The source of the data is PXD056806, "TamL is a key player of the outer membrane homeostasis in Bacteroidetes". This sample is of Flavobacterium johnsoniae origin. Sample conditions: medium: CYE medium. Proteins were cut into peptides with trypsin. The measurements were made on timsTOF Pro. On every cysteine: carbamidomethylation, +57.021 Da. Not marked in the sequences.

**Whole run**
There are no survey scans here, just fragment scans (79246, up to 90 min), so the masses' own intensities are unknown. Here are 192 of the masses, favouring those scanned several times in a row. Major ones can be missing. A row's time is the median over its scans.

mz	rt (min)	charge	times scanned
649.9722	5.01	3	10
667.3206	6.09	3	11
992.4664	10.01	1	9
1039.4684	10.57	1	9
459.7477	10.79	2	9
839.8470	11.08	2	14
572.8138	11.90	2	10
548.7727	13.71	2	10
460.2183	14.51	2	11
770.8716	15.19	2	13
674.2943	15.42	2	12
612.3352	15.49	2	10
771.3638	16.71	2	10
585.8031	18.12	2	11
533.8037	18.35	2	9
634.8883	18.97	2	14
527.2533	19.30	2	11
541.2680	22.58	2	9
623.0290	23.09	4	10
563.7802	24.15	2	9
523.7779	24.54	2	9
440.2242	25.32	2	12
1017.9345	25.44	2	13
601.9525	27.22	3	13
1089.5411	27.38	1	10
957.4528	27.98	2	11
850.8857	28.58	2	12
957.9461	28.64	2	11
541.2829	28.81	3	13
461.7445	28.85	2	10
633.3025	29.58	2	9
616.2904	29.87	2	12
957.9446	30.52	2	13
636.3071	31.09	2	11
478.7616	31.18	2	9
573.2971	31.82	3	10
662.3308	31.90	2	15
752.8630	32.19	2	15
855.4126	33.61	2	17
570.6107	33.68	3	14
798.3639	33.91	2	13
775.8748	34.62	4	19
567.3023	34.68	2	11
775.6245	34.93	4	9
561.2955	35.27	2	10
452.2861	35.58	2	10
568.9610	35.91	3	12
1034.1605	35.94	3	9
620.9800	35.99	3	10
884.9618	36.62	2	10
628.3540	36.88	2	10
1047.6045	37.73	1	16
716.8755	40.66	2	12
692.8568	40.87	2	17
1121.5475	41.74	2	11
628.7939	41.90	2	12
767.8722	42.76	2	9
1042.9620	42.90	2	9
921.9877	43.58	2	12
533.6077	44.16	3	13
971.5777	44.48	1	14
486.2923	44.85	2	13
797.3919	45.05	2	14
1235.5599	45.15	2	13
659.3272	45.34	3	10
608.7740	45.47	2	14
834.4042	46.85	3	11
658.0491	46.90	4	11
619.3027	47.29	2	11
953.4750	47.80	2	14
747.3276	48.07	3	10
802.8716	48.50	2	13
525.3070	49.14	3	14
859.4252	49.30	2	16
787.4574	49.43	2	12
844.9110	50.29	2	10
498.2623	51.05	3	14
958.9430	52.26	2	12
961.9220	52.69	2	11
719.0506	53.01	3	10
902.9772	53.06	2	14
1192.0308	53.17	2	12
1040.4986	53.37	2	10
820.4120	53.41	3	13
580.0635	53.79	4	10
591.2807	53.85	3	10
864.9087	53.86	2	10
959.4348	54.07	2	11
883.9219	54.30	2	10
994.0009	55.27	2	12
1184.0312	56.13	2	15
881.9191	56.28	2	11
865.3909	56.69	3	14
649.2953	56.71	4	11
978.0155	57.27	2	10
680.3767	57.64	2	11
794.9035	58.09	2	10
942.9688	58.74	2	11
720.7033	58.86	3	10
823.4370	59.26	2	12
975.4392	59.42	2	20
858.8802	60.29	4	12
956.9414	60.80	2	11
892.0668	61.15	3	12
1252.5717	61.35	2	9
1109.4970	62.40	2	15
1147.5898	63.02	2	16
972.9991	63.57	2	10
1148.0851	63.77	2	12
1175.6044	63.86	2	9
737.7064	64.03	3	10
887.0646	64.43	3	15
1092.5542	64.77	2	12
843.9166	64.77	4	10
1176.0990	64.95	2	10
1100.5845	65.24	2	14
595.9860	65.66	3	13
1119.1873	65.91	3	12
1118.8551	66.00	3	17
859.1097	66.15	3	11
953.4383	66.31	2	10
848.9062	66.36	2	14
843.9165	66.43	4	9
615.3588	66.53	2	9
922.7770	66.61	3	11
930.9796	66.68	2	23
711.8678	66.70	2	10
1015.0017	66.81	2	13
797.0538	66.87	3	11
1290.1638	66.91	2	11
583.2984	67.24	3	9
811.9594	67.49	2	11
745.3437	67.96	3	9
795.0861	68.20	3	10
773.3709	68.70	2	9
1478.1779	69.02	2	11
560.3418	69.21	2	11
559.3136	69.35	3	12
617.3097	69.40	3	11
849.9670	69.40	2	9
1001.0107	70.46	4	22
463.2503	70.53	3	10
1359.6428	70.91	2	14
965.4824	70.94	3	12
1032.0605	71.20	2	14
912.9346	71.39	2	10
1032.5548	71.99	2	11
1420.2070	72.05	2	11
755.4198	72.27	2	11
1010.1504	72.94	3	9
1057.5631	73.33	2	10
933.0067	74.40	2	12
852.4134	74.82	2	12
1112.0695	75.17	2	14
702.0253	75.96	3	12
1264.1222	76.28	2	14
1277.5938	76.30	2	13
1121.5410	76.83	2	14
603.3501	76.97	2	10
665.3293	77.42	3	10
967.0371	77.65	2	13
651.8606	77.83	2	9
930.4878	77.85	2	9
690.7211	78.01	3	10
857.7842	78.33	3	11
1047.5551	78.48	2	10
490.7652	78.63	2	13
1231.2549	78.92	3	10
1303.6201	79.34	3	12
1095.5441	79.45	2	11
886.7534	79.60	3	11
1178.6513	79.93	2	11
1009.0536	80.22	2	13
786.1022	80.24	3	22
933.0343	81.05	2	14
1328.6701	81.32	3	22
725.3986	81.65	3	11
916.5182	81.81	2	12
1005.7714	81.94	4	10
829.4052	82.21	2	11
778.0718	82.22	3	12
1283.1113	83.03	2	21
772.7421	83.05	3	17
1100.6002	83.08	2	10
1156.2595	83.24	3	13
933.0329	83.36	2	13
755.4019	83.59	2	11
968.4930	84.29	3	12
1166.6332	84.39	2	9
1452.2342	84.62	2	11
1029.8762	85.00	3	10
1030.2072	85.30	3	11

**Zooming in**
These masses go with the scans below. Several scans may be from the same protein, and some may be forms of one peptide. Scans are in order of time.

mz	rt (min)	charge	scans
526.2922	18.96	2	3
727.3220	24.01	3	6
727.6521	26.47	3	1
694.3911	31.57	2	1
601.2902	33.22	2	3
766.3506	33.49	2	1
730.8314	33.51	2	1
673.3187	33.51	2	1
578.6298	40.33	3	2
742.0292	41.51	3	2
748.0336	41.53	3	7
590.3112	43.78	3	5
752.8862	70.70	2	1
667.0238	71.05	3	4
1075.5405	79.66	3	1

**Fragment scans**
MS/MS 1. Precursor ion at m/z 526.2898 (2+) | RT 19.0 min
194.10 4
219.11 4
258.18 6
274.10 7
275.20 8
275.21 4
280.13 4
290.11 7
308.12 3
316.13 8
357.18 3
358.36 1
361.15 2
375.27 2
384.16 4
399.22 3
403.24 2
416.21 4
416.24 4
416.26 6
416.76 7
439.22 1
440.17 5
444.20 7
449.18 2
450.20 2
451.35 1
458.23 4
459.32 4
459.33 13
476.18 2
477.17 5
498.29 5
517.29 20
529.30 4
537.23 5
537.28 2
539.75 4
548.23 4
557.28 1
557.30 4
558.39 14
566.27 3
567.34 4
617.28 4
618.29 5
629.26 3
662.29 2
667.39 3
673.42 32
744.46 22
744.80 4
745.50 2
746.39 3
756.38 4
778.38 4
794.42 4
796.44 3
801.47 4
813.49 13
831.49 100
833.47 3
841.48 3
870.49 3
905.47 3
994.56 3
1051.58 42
Match: GYSADVALKK
P(correct): 0.99
Peaks accounted for: 831.49 y8 | 673.42 y6 | 744.46 y7 | 517.29 parent-H2O²⁺ | 558.39 y5 | 459.33 y4 | 813.49 y8-H2O | 290.11 b3-H2O | 274.10 int(SAD) | 258.18 y2-NH3 | 416.24 y8²⁺ | 275.21 y2 | 280.13 a3 | 308.12 b3 | 994.56 y9 | 357.18 int(ADVA) | 399.22 int(DVAL) | 905.47 b9 | 476.18 b5-H2O | 361.15 b4-H2O

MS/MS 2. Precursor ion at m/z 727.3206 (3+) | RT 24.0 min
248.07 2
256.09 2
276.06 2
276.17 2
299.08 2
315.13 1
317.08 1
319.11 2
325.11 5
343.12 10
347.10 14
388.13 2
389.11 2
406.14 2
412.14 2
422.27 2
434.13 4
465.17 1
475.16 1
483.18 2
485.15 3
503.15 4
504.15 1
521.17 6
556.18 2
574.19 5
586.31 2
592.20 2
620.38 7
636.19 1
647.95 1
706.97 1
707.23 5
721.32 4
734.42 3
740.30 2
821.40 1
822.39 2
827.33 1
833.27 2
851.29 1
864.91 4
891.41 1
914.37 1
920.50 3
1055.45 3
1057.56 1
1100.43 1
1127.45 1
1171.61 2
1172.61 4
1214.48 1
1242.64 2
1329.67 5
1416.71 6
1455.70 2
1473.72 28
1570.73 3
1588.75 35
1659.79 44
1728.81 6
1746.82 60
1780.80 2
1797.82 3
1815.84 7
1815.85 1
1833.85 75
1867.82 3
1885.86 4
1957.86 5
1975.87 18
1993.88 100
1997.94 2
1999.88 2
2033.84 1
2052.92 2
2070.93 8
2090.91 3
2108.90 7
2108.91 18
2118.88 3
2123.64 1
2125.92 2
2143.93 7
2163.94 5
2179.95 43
Match: ADCSSADGSSAGGHWNPTFKK
P(correct): 0.99
Peaks accounted for: 1993.88 y19 | 1833.85 y18 | 1746.82 y17 | 1659.79 y16 | 2179.95 parent | 1588.75 y15 | 1473.72 y14 | 2108.91 y20 | 1975.87 y19-H2O | 347.10 b3 | 620.38 y5 | 1815.84 y18-H2O | 1728.81 y17-H2O | 1416.71 y13 | 521.17 b5 | 574.19 b6-H2O | 707.23 b7 | 1329.67 y12 | 503.15 b5-H2O | 434.13 b4 | 721.32 parent-H2O³⁺ | 864.91 y17-H2O²⁺ | 920.50 y7 | 2090.91 y20-H2O | 1570.73 y15-H2O | 734.42 y6 | 1171.61 y10 | 1242.64 y11 | 319.11 a3 | 276.06 int(DC) | 248.07 int(CS) | 586.31 y10²⁺ | 422.27 y3 | 1455.70 y14-H2O | 276.17 int(FK) | 833.27 b9-H2O | 592.20 b6 | 406.14 a4 | 821.40 y16-H2O²⁺ | 2033.84 b20 | 1057.56 y8 | 851.29 b9

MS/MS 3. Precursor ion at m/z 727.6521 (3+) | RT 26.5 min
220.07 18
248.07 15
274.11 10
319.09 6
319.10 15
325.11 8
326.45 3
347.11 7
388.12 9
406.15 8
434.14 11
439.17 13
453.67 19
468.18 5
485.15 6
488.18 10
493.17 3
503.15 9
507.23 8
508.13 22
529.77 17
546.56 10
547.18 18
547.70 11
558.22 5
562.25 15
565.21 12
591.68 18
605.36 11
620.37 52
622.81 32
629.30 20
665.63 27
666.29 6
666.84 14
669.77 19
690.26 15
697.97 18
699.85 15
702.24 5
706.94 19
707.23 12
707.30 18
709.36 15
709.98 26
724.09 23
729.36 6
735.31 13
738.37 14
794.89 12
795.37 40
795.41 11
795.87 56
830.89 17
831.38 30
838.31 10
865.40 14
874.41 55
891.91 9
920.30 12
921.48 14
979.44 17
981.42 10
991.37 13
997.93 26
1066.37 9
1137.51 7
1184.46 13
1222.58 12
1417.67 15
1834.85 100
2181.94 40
Against scan 2, this peptide measures about 0.99 Da heavier. Recurring here: that scan's b3, b4, b7 and y5. Moved by the same mass: scan 2's y7 to 921.48, y13 to 1417.67, y18 to 1834.85.
Match: ADCSSADGSSAGGHWN[+0.9840]PTFKK
P(correct): 0.98
Peaks accounted for: 1834.85 y18 | 795.87 y15²⁺ M+1 | 874.41 y17²⁺ | 620.37 y5 | 795.37 y15²⁺ | 831.38 y16²⁺ M+1 | 665.63 y19³⁺ | 997.93 y19²⁺ | 529.77 y8²⁺ | 830.89 y16²⁺ | 1417.67 y13 | 319.10 a3 | 709.36 y13²⁺ | 865.40 y17-H2O²⁺ | 921.48 y7 | 439.17 int(HWN[+0.9840]) | 920.30 b10-H2O | 707.23 b7 | 434.14 b4 | 274.11 int(SAD) | 1066.37 b12 | 503.15 b5-H2O | 347.11 b3 | 729.36 y14-NH3²⁺

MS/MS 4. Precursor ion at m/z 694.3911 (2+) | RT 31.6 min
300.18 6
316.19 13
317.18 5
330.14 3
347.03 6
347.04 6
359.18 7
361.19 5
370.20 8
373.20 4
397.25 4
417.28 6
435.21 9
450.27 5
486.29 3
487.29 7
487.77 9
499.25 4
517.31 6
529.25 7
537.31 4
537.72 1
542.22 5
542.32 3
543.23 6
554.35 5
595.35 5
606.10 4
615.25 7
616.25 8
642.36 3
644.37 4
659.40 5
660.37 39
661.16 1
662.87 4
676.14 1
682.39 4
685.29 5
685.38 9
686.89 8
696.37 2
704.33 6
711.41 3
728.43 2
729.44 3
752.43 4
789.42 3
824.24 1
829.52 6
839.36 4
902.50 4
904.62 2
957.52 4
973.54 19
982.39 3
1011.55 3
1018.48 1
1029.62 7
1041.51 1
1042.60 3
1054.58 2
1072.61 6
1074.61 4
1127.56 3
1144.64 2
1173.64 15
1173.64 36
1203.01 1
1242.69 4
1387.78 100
Match: TITVALEPKSNSK
P(correct): 0.70
Other candidates: TLTVALEPKSNSK (prob. 0.25)
The I/L forms fit the peaks equally well.
Peaks accounted for (first sequence): 1387.78 parent | 660.37 y6 | 1173.64 y11 | 973.54 y9 | 316.19 b3 | 685.38 parent-H2O²⁺ | 435.21 y4 | 1072.61 y10 | 902.50 y8 | 397.25 b4-H2O | 642.36 y6-H2O | 486.29 b5 | 789.42 y7 | 728.43 b7 | 1054.58 y10-H2O

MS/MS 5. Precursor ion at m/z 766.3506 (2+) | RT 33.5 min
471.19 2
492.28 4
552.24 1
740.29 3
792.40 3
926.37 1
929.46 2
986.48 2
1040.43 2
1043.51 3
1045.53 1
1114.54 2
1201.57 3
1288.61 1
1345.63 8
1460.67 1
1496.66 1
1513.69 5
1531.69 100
Match: ADGSSAGGHWNPTFK
P(correct): 0.99
Peaks accounted for: 1531.69 parent | 1345.63 y13 | 492.28 y4 | 740.29 b9 | 1043.51 y9 | 1201.57 y11 | 792.40 y6 | 1114.54 y10 | 1040.43 b11 | 471.19 b6-H2O | 986.48 y8 | 929.46 y7 | 1288.61 y12 | 926.37 b10 | 1460.67 y14

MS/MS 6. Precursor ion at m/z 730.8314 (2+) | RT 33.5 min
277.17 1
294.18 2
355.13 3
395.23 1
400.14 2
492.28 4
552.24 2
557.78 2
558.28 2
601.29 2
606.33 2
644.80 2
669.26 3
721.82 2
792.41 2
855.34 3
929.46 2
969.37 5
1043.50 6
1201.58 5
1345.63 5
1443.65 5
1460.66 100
Compared with scan 5, the neutral mass is about 71.04 Da lighter. Shared peaks include that scan's y4, y6, y7, y9, y11 and y13. Moved by the same mass: scan 5's b9 to 669.26 (b8 here), b10 to 855.34 (b9 here), b11 to 969.37 (b10 here).
Match: DGSSAGGHWNPTFK
P(correct): 0.99
Peaks accounted for: 1460.66 parent | 1043.50 y9 | 1345.63 y13 | 1201.58 y11 | 969.37 b10 | 492.28 y4 | 855.34 b9 | 669.26 b8 | 601.29 y11²⁺ | 792.41 y6 | 929.46 y7 | 644.80 y12²⁺ | 721.82 parent-H2O²⁺ | 400.14 b5-H2O | 606.33 y5 | 294.18 y2 | 557.78 y10²⁺ | 395.23 y3

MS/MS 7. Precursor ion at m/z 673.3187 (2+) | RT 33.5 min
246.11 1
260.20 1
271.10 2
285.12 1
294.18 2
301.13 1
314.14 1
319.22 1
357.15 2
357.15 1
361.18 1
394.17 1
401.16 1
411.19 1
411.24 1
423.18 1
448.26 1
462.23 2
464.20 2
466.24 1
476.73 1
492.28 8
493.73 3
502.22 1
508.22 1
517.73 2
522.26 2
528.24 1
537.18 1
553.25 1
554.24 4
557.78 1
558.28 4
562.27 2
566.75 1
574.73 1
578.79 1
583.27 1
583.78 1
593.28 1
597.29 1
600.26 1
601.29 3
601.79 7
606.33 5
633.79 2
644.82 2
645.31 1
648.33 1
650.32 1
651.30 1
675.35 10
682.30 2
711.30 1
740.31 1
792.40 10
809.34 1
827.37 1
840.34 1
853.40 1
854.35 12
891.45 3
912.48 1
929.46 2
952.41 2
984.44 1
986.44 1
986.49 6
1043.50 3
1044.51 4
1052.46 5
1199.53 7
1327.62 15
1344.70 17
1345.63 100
Relative to scan 6, this peptide measures about 115.03 Da lighter. Recurring here: scan 6's y4, y5, y6, y7, y9, y10²⁺, y11²⁺ and y12²⁺. Shifted by that mass: that scan's b8 to 554.24 (b7 here), b9 to 740.31 (b8 here), b10 to 854.35 (b9 here).
Match: GSSAGGHWNPTFK
P(correct): 0.99
Peaks accounted for: 1345.63 parent | 854.35 b9 | 792.40 y6 | 492.28 y4 | 1199.53 b12 | 986.49 y8 | 606.33 y5 | 1052.46 b11 | 554.24 b7 | 1044.51 y9 M+1 | 1043.50 y9 | 601.29 y11²⁺ | 644.82 y12²⁺ | 294.18 y2 | 522.26 y9²⁺ | 517.73 b11-H2O²⁺ | 929.46 y7 | 246.11 int(SSA) | 285.12 b4-H2O | 600.26 b12²⁺ | 740.31 b8 | 557.78 y10²⁺

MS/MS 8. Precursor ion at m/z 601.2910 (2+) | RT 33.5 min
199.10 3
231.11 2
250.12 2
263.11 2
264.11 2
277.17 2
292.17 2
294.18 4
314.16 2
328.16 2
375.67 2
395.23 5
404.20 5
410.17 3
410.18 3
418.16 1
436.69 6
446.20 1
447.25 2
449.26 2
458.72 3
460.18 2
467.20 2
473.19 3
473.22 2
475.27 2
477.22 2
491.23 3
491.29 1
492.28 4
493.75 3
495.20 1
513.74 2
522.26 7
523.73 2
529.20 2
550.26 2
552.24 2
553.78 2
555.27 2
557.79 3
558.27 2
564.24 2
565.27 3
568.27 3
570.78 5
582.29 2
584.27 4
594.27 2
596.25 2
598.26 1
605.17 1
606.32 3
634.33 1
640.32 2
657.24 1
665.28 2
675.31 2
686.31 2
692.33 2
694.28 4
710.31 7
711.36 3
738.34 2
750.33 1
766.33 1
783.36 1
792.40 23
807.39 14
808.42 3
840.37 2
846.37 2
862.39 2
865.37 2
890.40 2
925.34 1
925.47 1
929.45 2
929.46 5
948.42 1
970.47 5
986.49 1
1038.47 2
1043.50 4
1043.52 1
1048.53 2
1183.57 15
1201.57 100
Relative to scan 7, this peptide measures about 144.06 Da lighter. Recurring here: scan 7's y2, y4, y5, y6, y7, y8, y9 and y9²⁺. Moved by the same mass: scan 7's b7 to 410.18 (b5 here), b8 to 596.25 (b6 here), b9 to 710.31 (b7 here).
Match: SAGGHWNPTFK
P(correct): 0.99
Peaks accounted for: 1201.57 parent | 792.40 y6 | 710.31 b7 | 522.26 y9²⁺ | 395.23 y3 | 929.46 y7 | 492.28 y4 | 294.18 y2 | 1043.50 y9 | 568.27 a6 | 606.32 y5 | 493.75 y8²⁺ | 410.18 b5 | 513.74 y9-NH3²⁺ | 596.25 b6 | 890.40 b9-H2O | 986.49 y8

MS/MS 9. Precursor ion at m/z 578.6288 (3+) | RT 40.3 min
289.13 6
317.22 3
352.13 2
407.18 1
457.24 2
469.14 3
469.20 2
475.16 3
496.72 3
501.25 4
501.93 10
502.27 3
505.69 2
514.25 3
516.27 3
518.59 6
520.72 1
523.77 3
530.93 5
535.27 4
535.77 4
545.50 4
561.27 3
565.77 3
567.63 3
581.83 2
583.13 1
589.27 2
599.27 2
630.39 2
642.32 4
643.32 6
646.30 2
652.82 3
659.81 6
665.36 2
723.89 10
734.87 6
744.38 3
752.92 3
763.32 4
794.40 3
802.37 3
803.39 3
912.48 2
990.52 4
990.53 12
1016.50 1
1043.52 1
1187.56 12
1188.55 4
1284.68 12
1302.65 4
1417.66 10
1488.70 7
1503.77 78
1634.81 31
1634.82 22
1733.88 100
Match: VMGYHRPVESFNIGK
P(correct): 0.99
Peaks accounted for: 1733.88 parent | 1503.77 y13 | 1634.81 y14 | 990.53 y9 | 723.89 y12²⁺ | 1417.66 b12 | 501.93 y13³⁺ | 643.32 b11-H2O²⁺ | 535.77 b9²⁺ M+1 | 535.27 b9²⁺ | 794.40 y7 | 317.22 y3 | 514.25 int(GYHR) | 665.36 y6 | 352.13 int(MGY) | 457.24 int(YHR)

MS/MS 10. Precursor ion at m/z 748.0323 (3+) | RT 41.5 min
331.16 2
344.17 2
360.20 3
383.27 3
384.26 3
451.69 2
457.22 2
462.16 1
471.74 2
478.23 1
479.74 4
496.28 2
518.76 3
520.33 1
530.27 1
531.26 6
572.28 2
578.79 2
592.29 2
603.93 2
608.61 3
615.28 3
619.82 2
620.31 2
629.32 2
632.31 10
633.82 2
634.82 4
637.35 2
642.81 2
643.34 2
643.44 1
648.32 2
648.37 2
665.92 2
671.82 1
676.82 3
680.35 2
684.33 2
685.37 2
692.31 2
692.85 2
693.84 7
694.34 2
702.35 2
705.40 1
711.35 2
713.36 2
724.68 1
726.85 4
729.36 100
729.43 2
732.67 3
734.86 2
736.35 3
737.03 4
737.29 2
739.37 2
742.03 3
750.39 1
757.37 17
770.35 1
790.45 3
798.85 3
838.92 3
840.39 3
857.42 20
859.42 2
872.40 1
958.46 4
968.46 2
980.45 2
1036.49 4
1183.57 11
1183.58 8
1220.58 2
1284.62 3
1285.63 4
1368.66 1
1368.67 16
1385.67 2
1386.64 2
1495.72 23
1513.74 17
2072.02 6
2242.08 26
Match: GLIVHQGTDDFTTQPTGNAGGR
P(correct): 0.99
Peaks accounted for: 729.36 y8 | 2242.08 parent | 1495.72 b14-H2O | 857.42 y9 | 757.37 b14²⁺ | 1513.74 b14 | 1183.57 b11 | 632.31 y7 | 531.26 y6 | 2072.02 y20 | 958.46 y10 | 1036.49 b10 | 1285.63 b12 M+1 | 479.74 y10²⁺ | 383.27 b4 | 840.39 y9-NH3 | 360.20 y4 | 742.03 parent-H2O³⁺ | 1284.62 b12 | 518.76 b10²⁺ | 615.28 y7-NH3 | 1385.67 b13 | 592.29 b11²⁺ | 642.81 b12²⁺ | 633.82 b12-H2O²⁺ | 684.33 b13-H2O²⁺ | 711.35 y8-H2O | 331.16 int(TTQ) | 968.46 b19-H2O²⁺ | 457.22 y5-NH3 | 648.37 b6 | 530.27 y11²⁺ | 478.23 int(FTTQ) | 520.33 b5 | 705.40 b7 | 1368.66 b13-NH3

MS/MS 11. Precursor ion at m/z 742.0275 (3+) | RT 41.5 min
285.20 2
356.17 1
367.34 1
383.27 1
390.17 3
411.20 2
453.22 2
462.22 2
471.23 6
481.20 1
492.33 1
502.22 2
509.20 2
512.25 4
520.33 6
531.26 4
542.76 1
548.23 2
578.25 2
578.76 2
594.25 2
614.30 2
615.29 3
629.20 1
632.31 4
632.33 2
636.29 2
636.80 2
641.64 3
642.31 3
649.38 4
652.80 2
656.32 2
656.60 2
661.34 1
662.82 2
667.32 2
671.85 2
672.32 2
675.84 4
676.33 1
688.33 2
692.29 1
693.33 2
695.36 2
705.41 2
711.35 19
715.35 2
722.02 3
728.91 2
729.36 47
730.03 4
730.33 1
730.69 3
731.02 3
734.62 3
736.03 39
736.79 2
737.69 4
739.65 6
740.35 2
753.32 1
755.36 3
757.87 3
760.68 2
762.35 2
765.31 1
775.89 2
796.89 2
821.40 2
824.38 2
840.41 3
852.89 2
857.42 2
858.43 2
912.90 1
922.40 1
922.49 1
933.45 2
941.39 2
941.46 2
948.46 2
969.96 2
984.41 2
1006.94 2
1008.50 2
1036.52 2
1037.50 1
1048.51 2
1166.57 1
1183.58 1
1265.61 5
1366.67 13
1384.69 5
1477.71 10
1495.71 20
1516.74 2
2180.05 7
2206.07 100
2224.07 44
Match: GLIVHQGTDDFT[-18.0106]TQPTGNAGGR
P(correct): 0.25
Other candidates: GLIVHQGTDDFTT[-18.0106]QPTGNAGGR (prob. 0.15)
The doubt is over which residue is modified.
Peaks accounted for (first sequence): 729.36 y8 | 2224.07 parent | 736.03 parent-H2O³⁺ | 1495.71 b14 | 711.35 y8-H2O | 1477.71 b14-H2O | 520.33 b5 | 471.23 y10-NH3²⁺ | 512.25 y11-H2O²⁺ | 632.31 y7 | 531.26 y6 | 615.29 y7-NH3 | 840.41 y9-NH3 | 705.41 b7 | 796.89 b15²⁺ | 941.46 y10-NH3 | 1036.52 b10 | 857.42 y9 | 614.30 y7-H2O | 852.89 y17²⁺ | 1183.58 b11 | 383.27 b4 | 912.90 y18-NH3²⁺ | 1166.57 b11-NH3 | 492.33 a5

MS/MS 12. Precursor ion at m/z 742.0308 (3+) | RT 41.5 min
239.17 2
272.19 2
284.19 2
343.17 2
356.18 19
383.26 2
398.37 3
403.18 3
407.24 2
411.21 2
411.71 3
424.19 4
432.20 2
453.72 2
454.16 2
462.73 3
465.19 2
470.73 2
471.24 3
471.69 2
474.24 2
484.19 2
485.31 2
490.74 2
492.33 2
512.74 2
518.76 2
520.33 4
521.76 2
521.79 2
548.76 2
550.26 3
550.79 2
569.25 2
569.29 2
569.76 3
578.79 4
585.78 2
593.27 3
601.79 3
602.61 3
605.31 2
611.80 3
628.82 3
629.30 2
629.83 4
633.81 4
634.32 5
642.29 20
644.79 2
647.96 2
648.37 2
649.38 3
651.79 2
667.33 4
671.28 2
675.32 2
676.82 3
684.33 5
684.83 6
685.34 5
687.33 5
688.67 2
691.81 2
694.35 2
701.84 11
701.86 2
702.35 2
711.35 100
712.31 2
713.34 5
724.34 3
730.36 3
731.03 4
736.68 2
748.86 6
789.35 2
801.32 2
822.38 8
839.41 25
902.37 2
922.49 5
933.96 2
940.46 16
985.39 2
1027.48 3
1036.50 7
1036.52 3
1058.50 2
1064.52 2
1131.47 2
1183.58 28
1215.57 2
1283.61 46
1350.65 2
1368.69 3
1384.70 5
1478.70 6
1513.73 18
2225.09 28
Against scan 10, the neutral mass is about 18.00 Da lighter. Recurring here: that scan's b5, b6, b10, b10²⁺, b11 and b14. Shifted by that mass, divided by the ion's charge: scan 10's y8 to 711.35, y9 to 839.41, y10 to 940.46, y10²⁺ to 470.73.
Match: GLIVHQGTDDFTTQPT[-18.0106]GNAGGR
P(correct): 0.85
Peaks accounted for: 711.35 y8 | 1183.58 b11 | 839.41 y9 | 356.18 y8²⁺ | 1513.73 b14 | 940.46 y10 | 822.38 y9-NH3 | 1036.50 b10 | 684.83 b13-NH3²⁺ | 748.86 b14-NH3²⁺ | 684.33 b13-H2O²⁺ | 424.19 int(HQGT) | 633.81 b12-H2O²⁺ | 520.33 b5 | 1027.48 y20²⁺ | 411.21 y9-H2O²⁺ | 512.74 y11-NH3²⁺ | 518.76 b10²⁺ | 585.78 y12-H2O²⁺ | 474.24 y5 | 284.19 b3 | 343.17 y4-NH3 | 648.37 b6 | 383.26 b4 | 470.73 y10²⁺

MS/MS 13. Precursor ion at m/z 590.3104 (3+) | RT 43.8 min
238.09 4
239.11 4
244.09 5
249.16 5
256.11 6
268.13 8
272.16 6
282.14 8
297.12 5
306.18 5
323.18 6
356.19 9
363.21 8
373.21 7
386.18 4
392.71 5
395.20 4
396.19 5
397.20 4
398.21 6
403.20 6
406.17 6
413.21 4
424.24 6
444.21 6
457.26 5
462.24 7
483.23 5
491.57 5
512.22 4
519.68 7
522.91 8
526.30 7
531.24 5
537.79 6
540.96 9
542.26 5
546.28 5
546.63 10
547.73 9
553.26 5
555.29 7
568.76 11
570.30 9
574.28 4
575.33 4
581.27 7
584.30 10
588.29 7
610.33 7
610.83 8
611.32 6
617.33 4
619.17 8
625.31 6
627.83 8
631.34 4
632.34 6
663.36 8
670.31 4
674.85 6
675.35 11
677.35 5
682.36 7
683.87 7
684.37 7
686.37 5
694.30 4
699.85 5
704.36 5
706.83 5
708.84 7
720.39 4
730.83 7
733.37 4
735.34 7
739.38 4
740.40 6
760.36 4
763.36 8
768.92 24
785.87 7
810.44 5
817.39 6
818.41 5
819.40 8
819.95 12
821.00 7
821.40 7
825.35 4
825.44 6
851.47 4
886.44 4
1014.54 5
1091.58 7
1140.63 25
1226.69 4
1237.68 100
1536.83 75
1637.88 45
Match: MTGLEPGVHAIHIHEK
P(correct): 0.99
Peaks accounted for: 1237.68 y11 | 1536.83 y14 | 1637.88 y15 | 1140.63 y10 | 768.92 y14²⁺ | 675.35 y12-NH3²⁺ | 584.30 parent-H2O³⁺ | 546.63 y15³⁺ | 610.83 y11-NH3²⁺ | 663.36 y5 | 526.30 y4 | 684.37 y12²⁺ M+1 | 683.87 y12²⁺ | 424.24 y7²⁺ | 403.20 b4 | 740.40 y13²⁺ | 810.44 y15-H2O²⁺ | 396.19 y3-NH3 | 395.20 y3-H2O | 575.33 int(PGVHAI) | 413.21 y3

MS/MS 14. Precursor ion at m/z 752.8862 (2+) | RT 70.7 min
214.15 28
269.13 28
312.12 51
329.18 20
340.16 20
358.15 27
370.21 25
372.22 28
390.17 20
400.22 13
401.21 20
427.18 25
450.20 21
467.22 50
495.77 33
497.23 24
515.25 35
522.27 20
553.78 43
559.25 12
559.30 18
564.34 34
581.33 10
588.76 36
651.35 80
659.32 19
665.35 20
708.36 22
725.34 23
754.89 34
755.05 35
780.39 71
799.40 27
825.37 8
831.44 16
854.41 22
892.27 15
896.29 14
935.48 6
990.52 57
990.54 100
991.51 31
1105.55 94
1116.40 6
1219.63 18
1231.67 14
Match: ASQLDPIEALRYE
P(correct): 0.90
Peaks accounted for: 1105.55 y9 | 651.35 y5 | 780.39 y6 | 990.52 y8 | 467.22 y3 | 515.25 b5 | 495.77 y8²⁺ | 269.13 b3-H2O | 497.23 b5-H2O | 708.36 b7-NH3 | 854.41 b8 | 450.20 y3-NH3 | 329.18 int(SQL) | 400.22 b4

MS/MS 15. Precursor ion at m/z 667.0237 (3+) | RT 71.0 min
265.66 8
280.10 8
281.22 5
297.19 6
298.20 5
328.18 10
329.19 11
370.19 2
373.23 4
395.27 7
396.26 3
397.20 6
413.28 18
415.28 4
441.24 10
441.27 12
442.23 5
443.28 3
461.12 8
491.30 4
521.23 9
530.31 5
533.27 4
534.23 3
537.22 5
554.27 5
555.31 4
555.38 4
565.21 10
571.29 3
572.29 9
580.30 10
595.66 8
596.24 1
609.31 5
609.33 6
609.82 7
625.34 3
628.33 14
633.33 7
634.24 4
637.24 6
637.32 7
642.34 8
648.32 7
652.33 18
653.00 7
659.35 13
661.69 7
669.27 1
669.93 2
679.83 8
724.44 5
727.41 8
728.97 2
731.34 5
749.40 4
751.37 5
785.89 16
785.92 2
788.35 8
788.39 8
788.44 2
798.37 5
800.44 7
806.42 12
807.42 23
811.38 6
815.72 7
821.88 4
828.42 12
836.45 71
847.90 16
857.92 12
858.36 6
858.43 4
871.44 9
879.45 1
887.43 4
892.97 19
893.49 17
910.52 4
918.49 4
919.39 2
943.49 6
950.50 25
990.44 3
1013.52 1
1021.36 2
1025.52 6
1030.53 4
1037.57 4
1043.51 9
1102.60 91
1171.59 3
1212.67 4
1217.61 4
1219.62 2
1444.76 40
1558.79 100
Match: VDLINNLDPAKFEVQQR
P(correct): 0.99
Peaks accounted for: 1558.79 y13 | 1102.60 y9 | 836.45 y14²⁺ | 1444.76 y12 | 950.50 y16²⁺ | 892.97 y15²⁺ | 652.33 b6-NH3 | 413.28 a4 | 659.35 y5 | 806.42 y6 | 441.27 b4 | 328.18 b3 | 595.66 y15³⁺ | 265.66 y4²⁺ | 788.39 y6-H2O | 609.31 y10²⁺ | 530.31 y4 | 555.31 b5 | 1217.61 y10 | 879.45 b8-H2O

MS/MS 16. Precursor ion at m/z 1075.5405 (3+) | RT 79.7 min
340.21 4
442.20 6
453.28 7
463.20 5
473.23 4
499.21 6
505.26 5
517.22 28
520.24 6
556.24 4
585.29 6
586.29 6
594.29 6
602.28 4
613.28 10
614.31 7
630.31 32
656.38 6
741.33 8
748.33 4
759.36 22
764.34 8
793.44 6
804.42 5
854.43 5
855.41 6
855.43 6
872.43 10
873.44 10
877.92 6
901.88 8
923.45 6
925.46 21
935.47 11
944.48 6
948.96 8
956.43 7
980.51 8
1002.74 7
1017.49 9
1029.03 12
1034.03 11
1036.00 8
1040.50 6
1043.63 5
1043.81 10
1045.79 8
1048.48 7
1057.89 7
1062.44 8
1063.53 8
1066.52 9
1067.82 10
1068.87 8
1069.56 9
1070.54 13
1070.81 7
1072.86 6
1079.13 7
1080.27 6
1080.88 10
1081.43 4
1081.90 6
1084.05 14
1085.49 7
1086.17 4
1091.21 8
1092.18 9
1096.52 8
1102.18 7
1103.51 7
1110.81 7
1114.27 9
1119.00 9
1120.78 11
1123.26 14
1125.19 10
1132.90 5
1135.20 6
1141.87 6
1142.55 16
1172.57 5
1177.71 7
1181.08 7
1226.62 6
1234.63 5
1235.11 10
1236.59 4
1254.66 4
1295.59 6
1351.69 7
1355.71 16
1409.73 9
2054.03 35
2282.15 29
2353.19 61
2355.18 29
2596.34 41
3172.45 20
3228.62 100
Match: ADTTQIEIADLPIQMEGTDYLIHPVGDLR
P(correct): 0.90
Peaks accounted for: 2353.19 y21 | 2054.03 y18 | 630.31 b6 | 2282.15 y20 | 517.22 b5 | 759.36 b7 | 925.46 b9-H2O | 1084.05 y19²⁺ | 872.43 b8 | 873.44 b8 M+1 | 613.28 b6-NH3 | 1409.73 y25-H2O²⁺ | 741.33 b7-H2O | 656.38 y6 | 855.41 b8-NH3 | 499.21 b5-H2O | 793.44 y7 | 1040.50 b10-H2O | 854.43 b8-H2O

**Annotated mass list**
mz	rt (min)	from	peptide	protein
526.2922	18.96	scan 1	GYSADVALKK	MFS transporter, DHA2 family, multidrug resistance protein (A0A1M6WX80)
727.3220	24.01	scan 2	ADCSSADGSSAGGHWNPTFKK	Superoxide dismutase [Cu-Zn] (A0A1M6XA51)
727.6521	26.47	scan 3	ADCSSADGSSAGGHWN[+0.9840]PTFKK	Superoxide dismutase [Cu-Zn] (A0A1M6XA51)
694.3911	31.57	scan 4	TITVALEPKSNSK (I or L uncertain)	Superoxide dismutase [Cu-Zn] (A0A1M6XA51)
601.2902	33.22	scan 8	SAGGHWNPTFK	Superoxide dismutase [Cu-Zn] (A0A1M6XA51)
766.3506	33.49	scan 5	ADGSSAGGHWNPTFK	Superoxide dismutase [Cu-Zn] (A0A1M6XA51)
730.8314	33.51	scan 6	DGSSAGGHWNPTFK	Superoxide dismutase [Cu-Zn] (A0A1M6XA51)
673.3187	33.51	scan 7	GSSAGGHWNPTFK	Superoxide dismutase [Cu-Zn] (A0A1M6XA51)
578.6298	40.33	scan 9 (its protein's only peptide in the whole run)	VMGYHRPVESFNIGK	Uncharacterized protein (A5FCK5) (rests on one peptide)
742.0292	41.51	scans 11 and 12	GLIVHQGTDDFTTQPT[-18.0106]GNAGGR	Superoxide dismutase [Cu-Zn] (A0A1M6XA51)
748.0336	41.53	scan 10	GLIVHQGTDDFTTQPTGNAGGR	Superoxide dismutase [Cu-Zn] (A0A1M6XA51)
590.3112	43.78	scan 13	MTGLEPGVHAIHIHEK	Superoxide dismutase [Cu-Zn] (A0A1M6XA51)
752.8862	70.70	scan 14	ASQLDPIEALRYE	Putative ABC transport system permease protein (A0A1M6WIT4)
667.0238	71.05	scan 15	VDLINNLDPAKFEVQQR	MFS transporter, DHA2 family, multidrug resistance protein (A0A1M6WX80)
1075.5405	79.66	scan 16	ADTTQIEIADLPIQMEGTDYLIHPVGDLR	EF-hand domain-containing protein (A0A1M5KIX2)

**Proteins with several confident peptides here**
- Scans 1 and 15: 2 peptides of MFS transporter, DHA2 family, multidrug resistance protein (SAMN05444388_102478, A0A1M6WX80). These scans cover residues 439-455 and 467-476 of its 529 residues.
- Scans 2, 3, 4, 5, 6, 7, 8, 10, 12 and 13: 8 peptides of Superoxide dismutase [Cu-Zn] (SAMN05444388_102317, A0A1M6XA51). These scans cover residues 29-41, 61-97 and 146-167 of its 175 residues. Scan 11 may belong here too.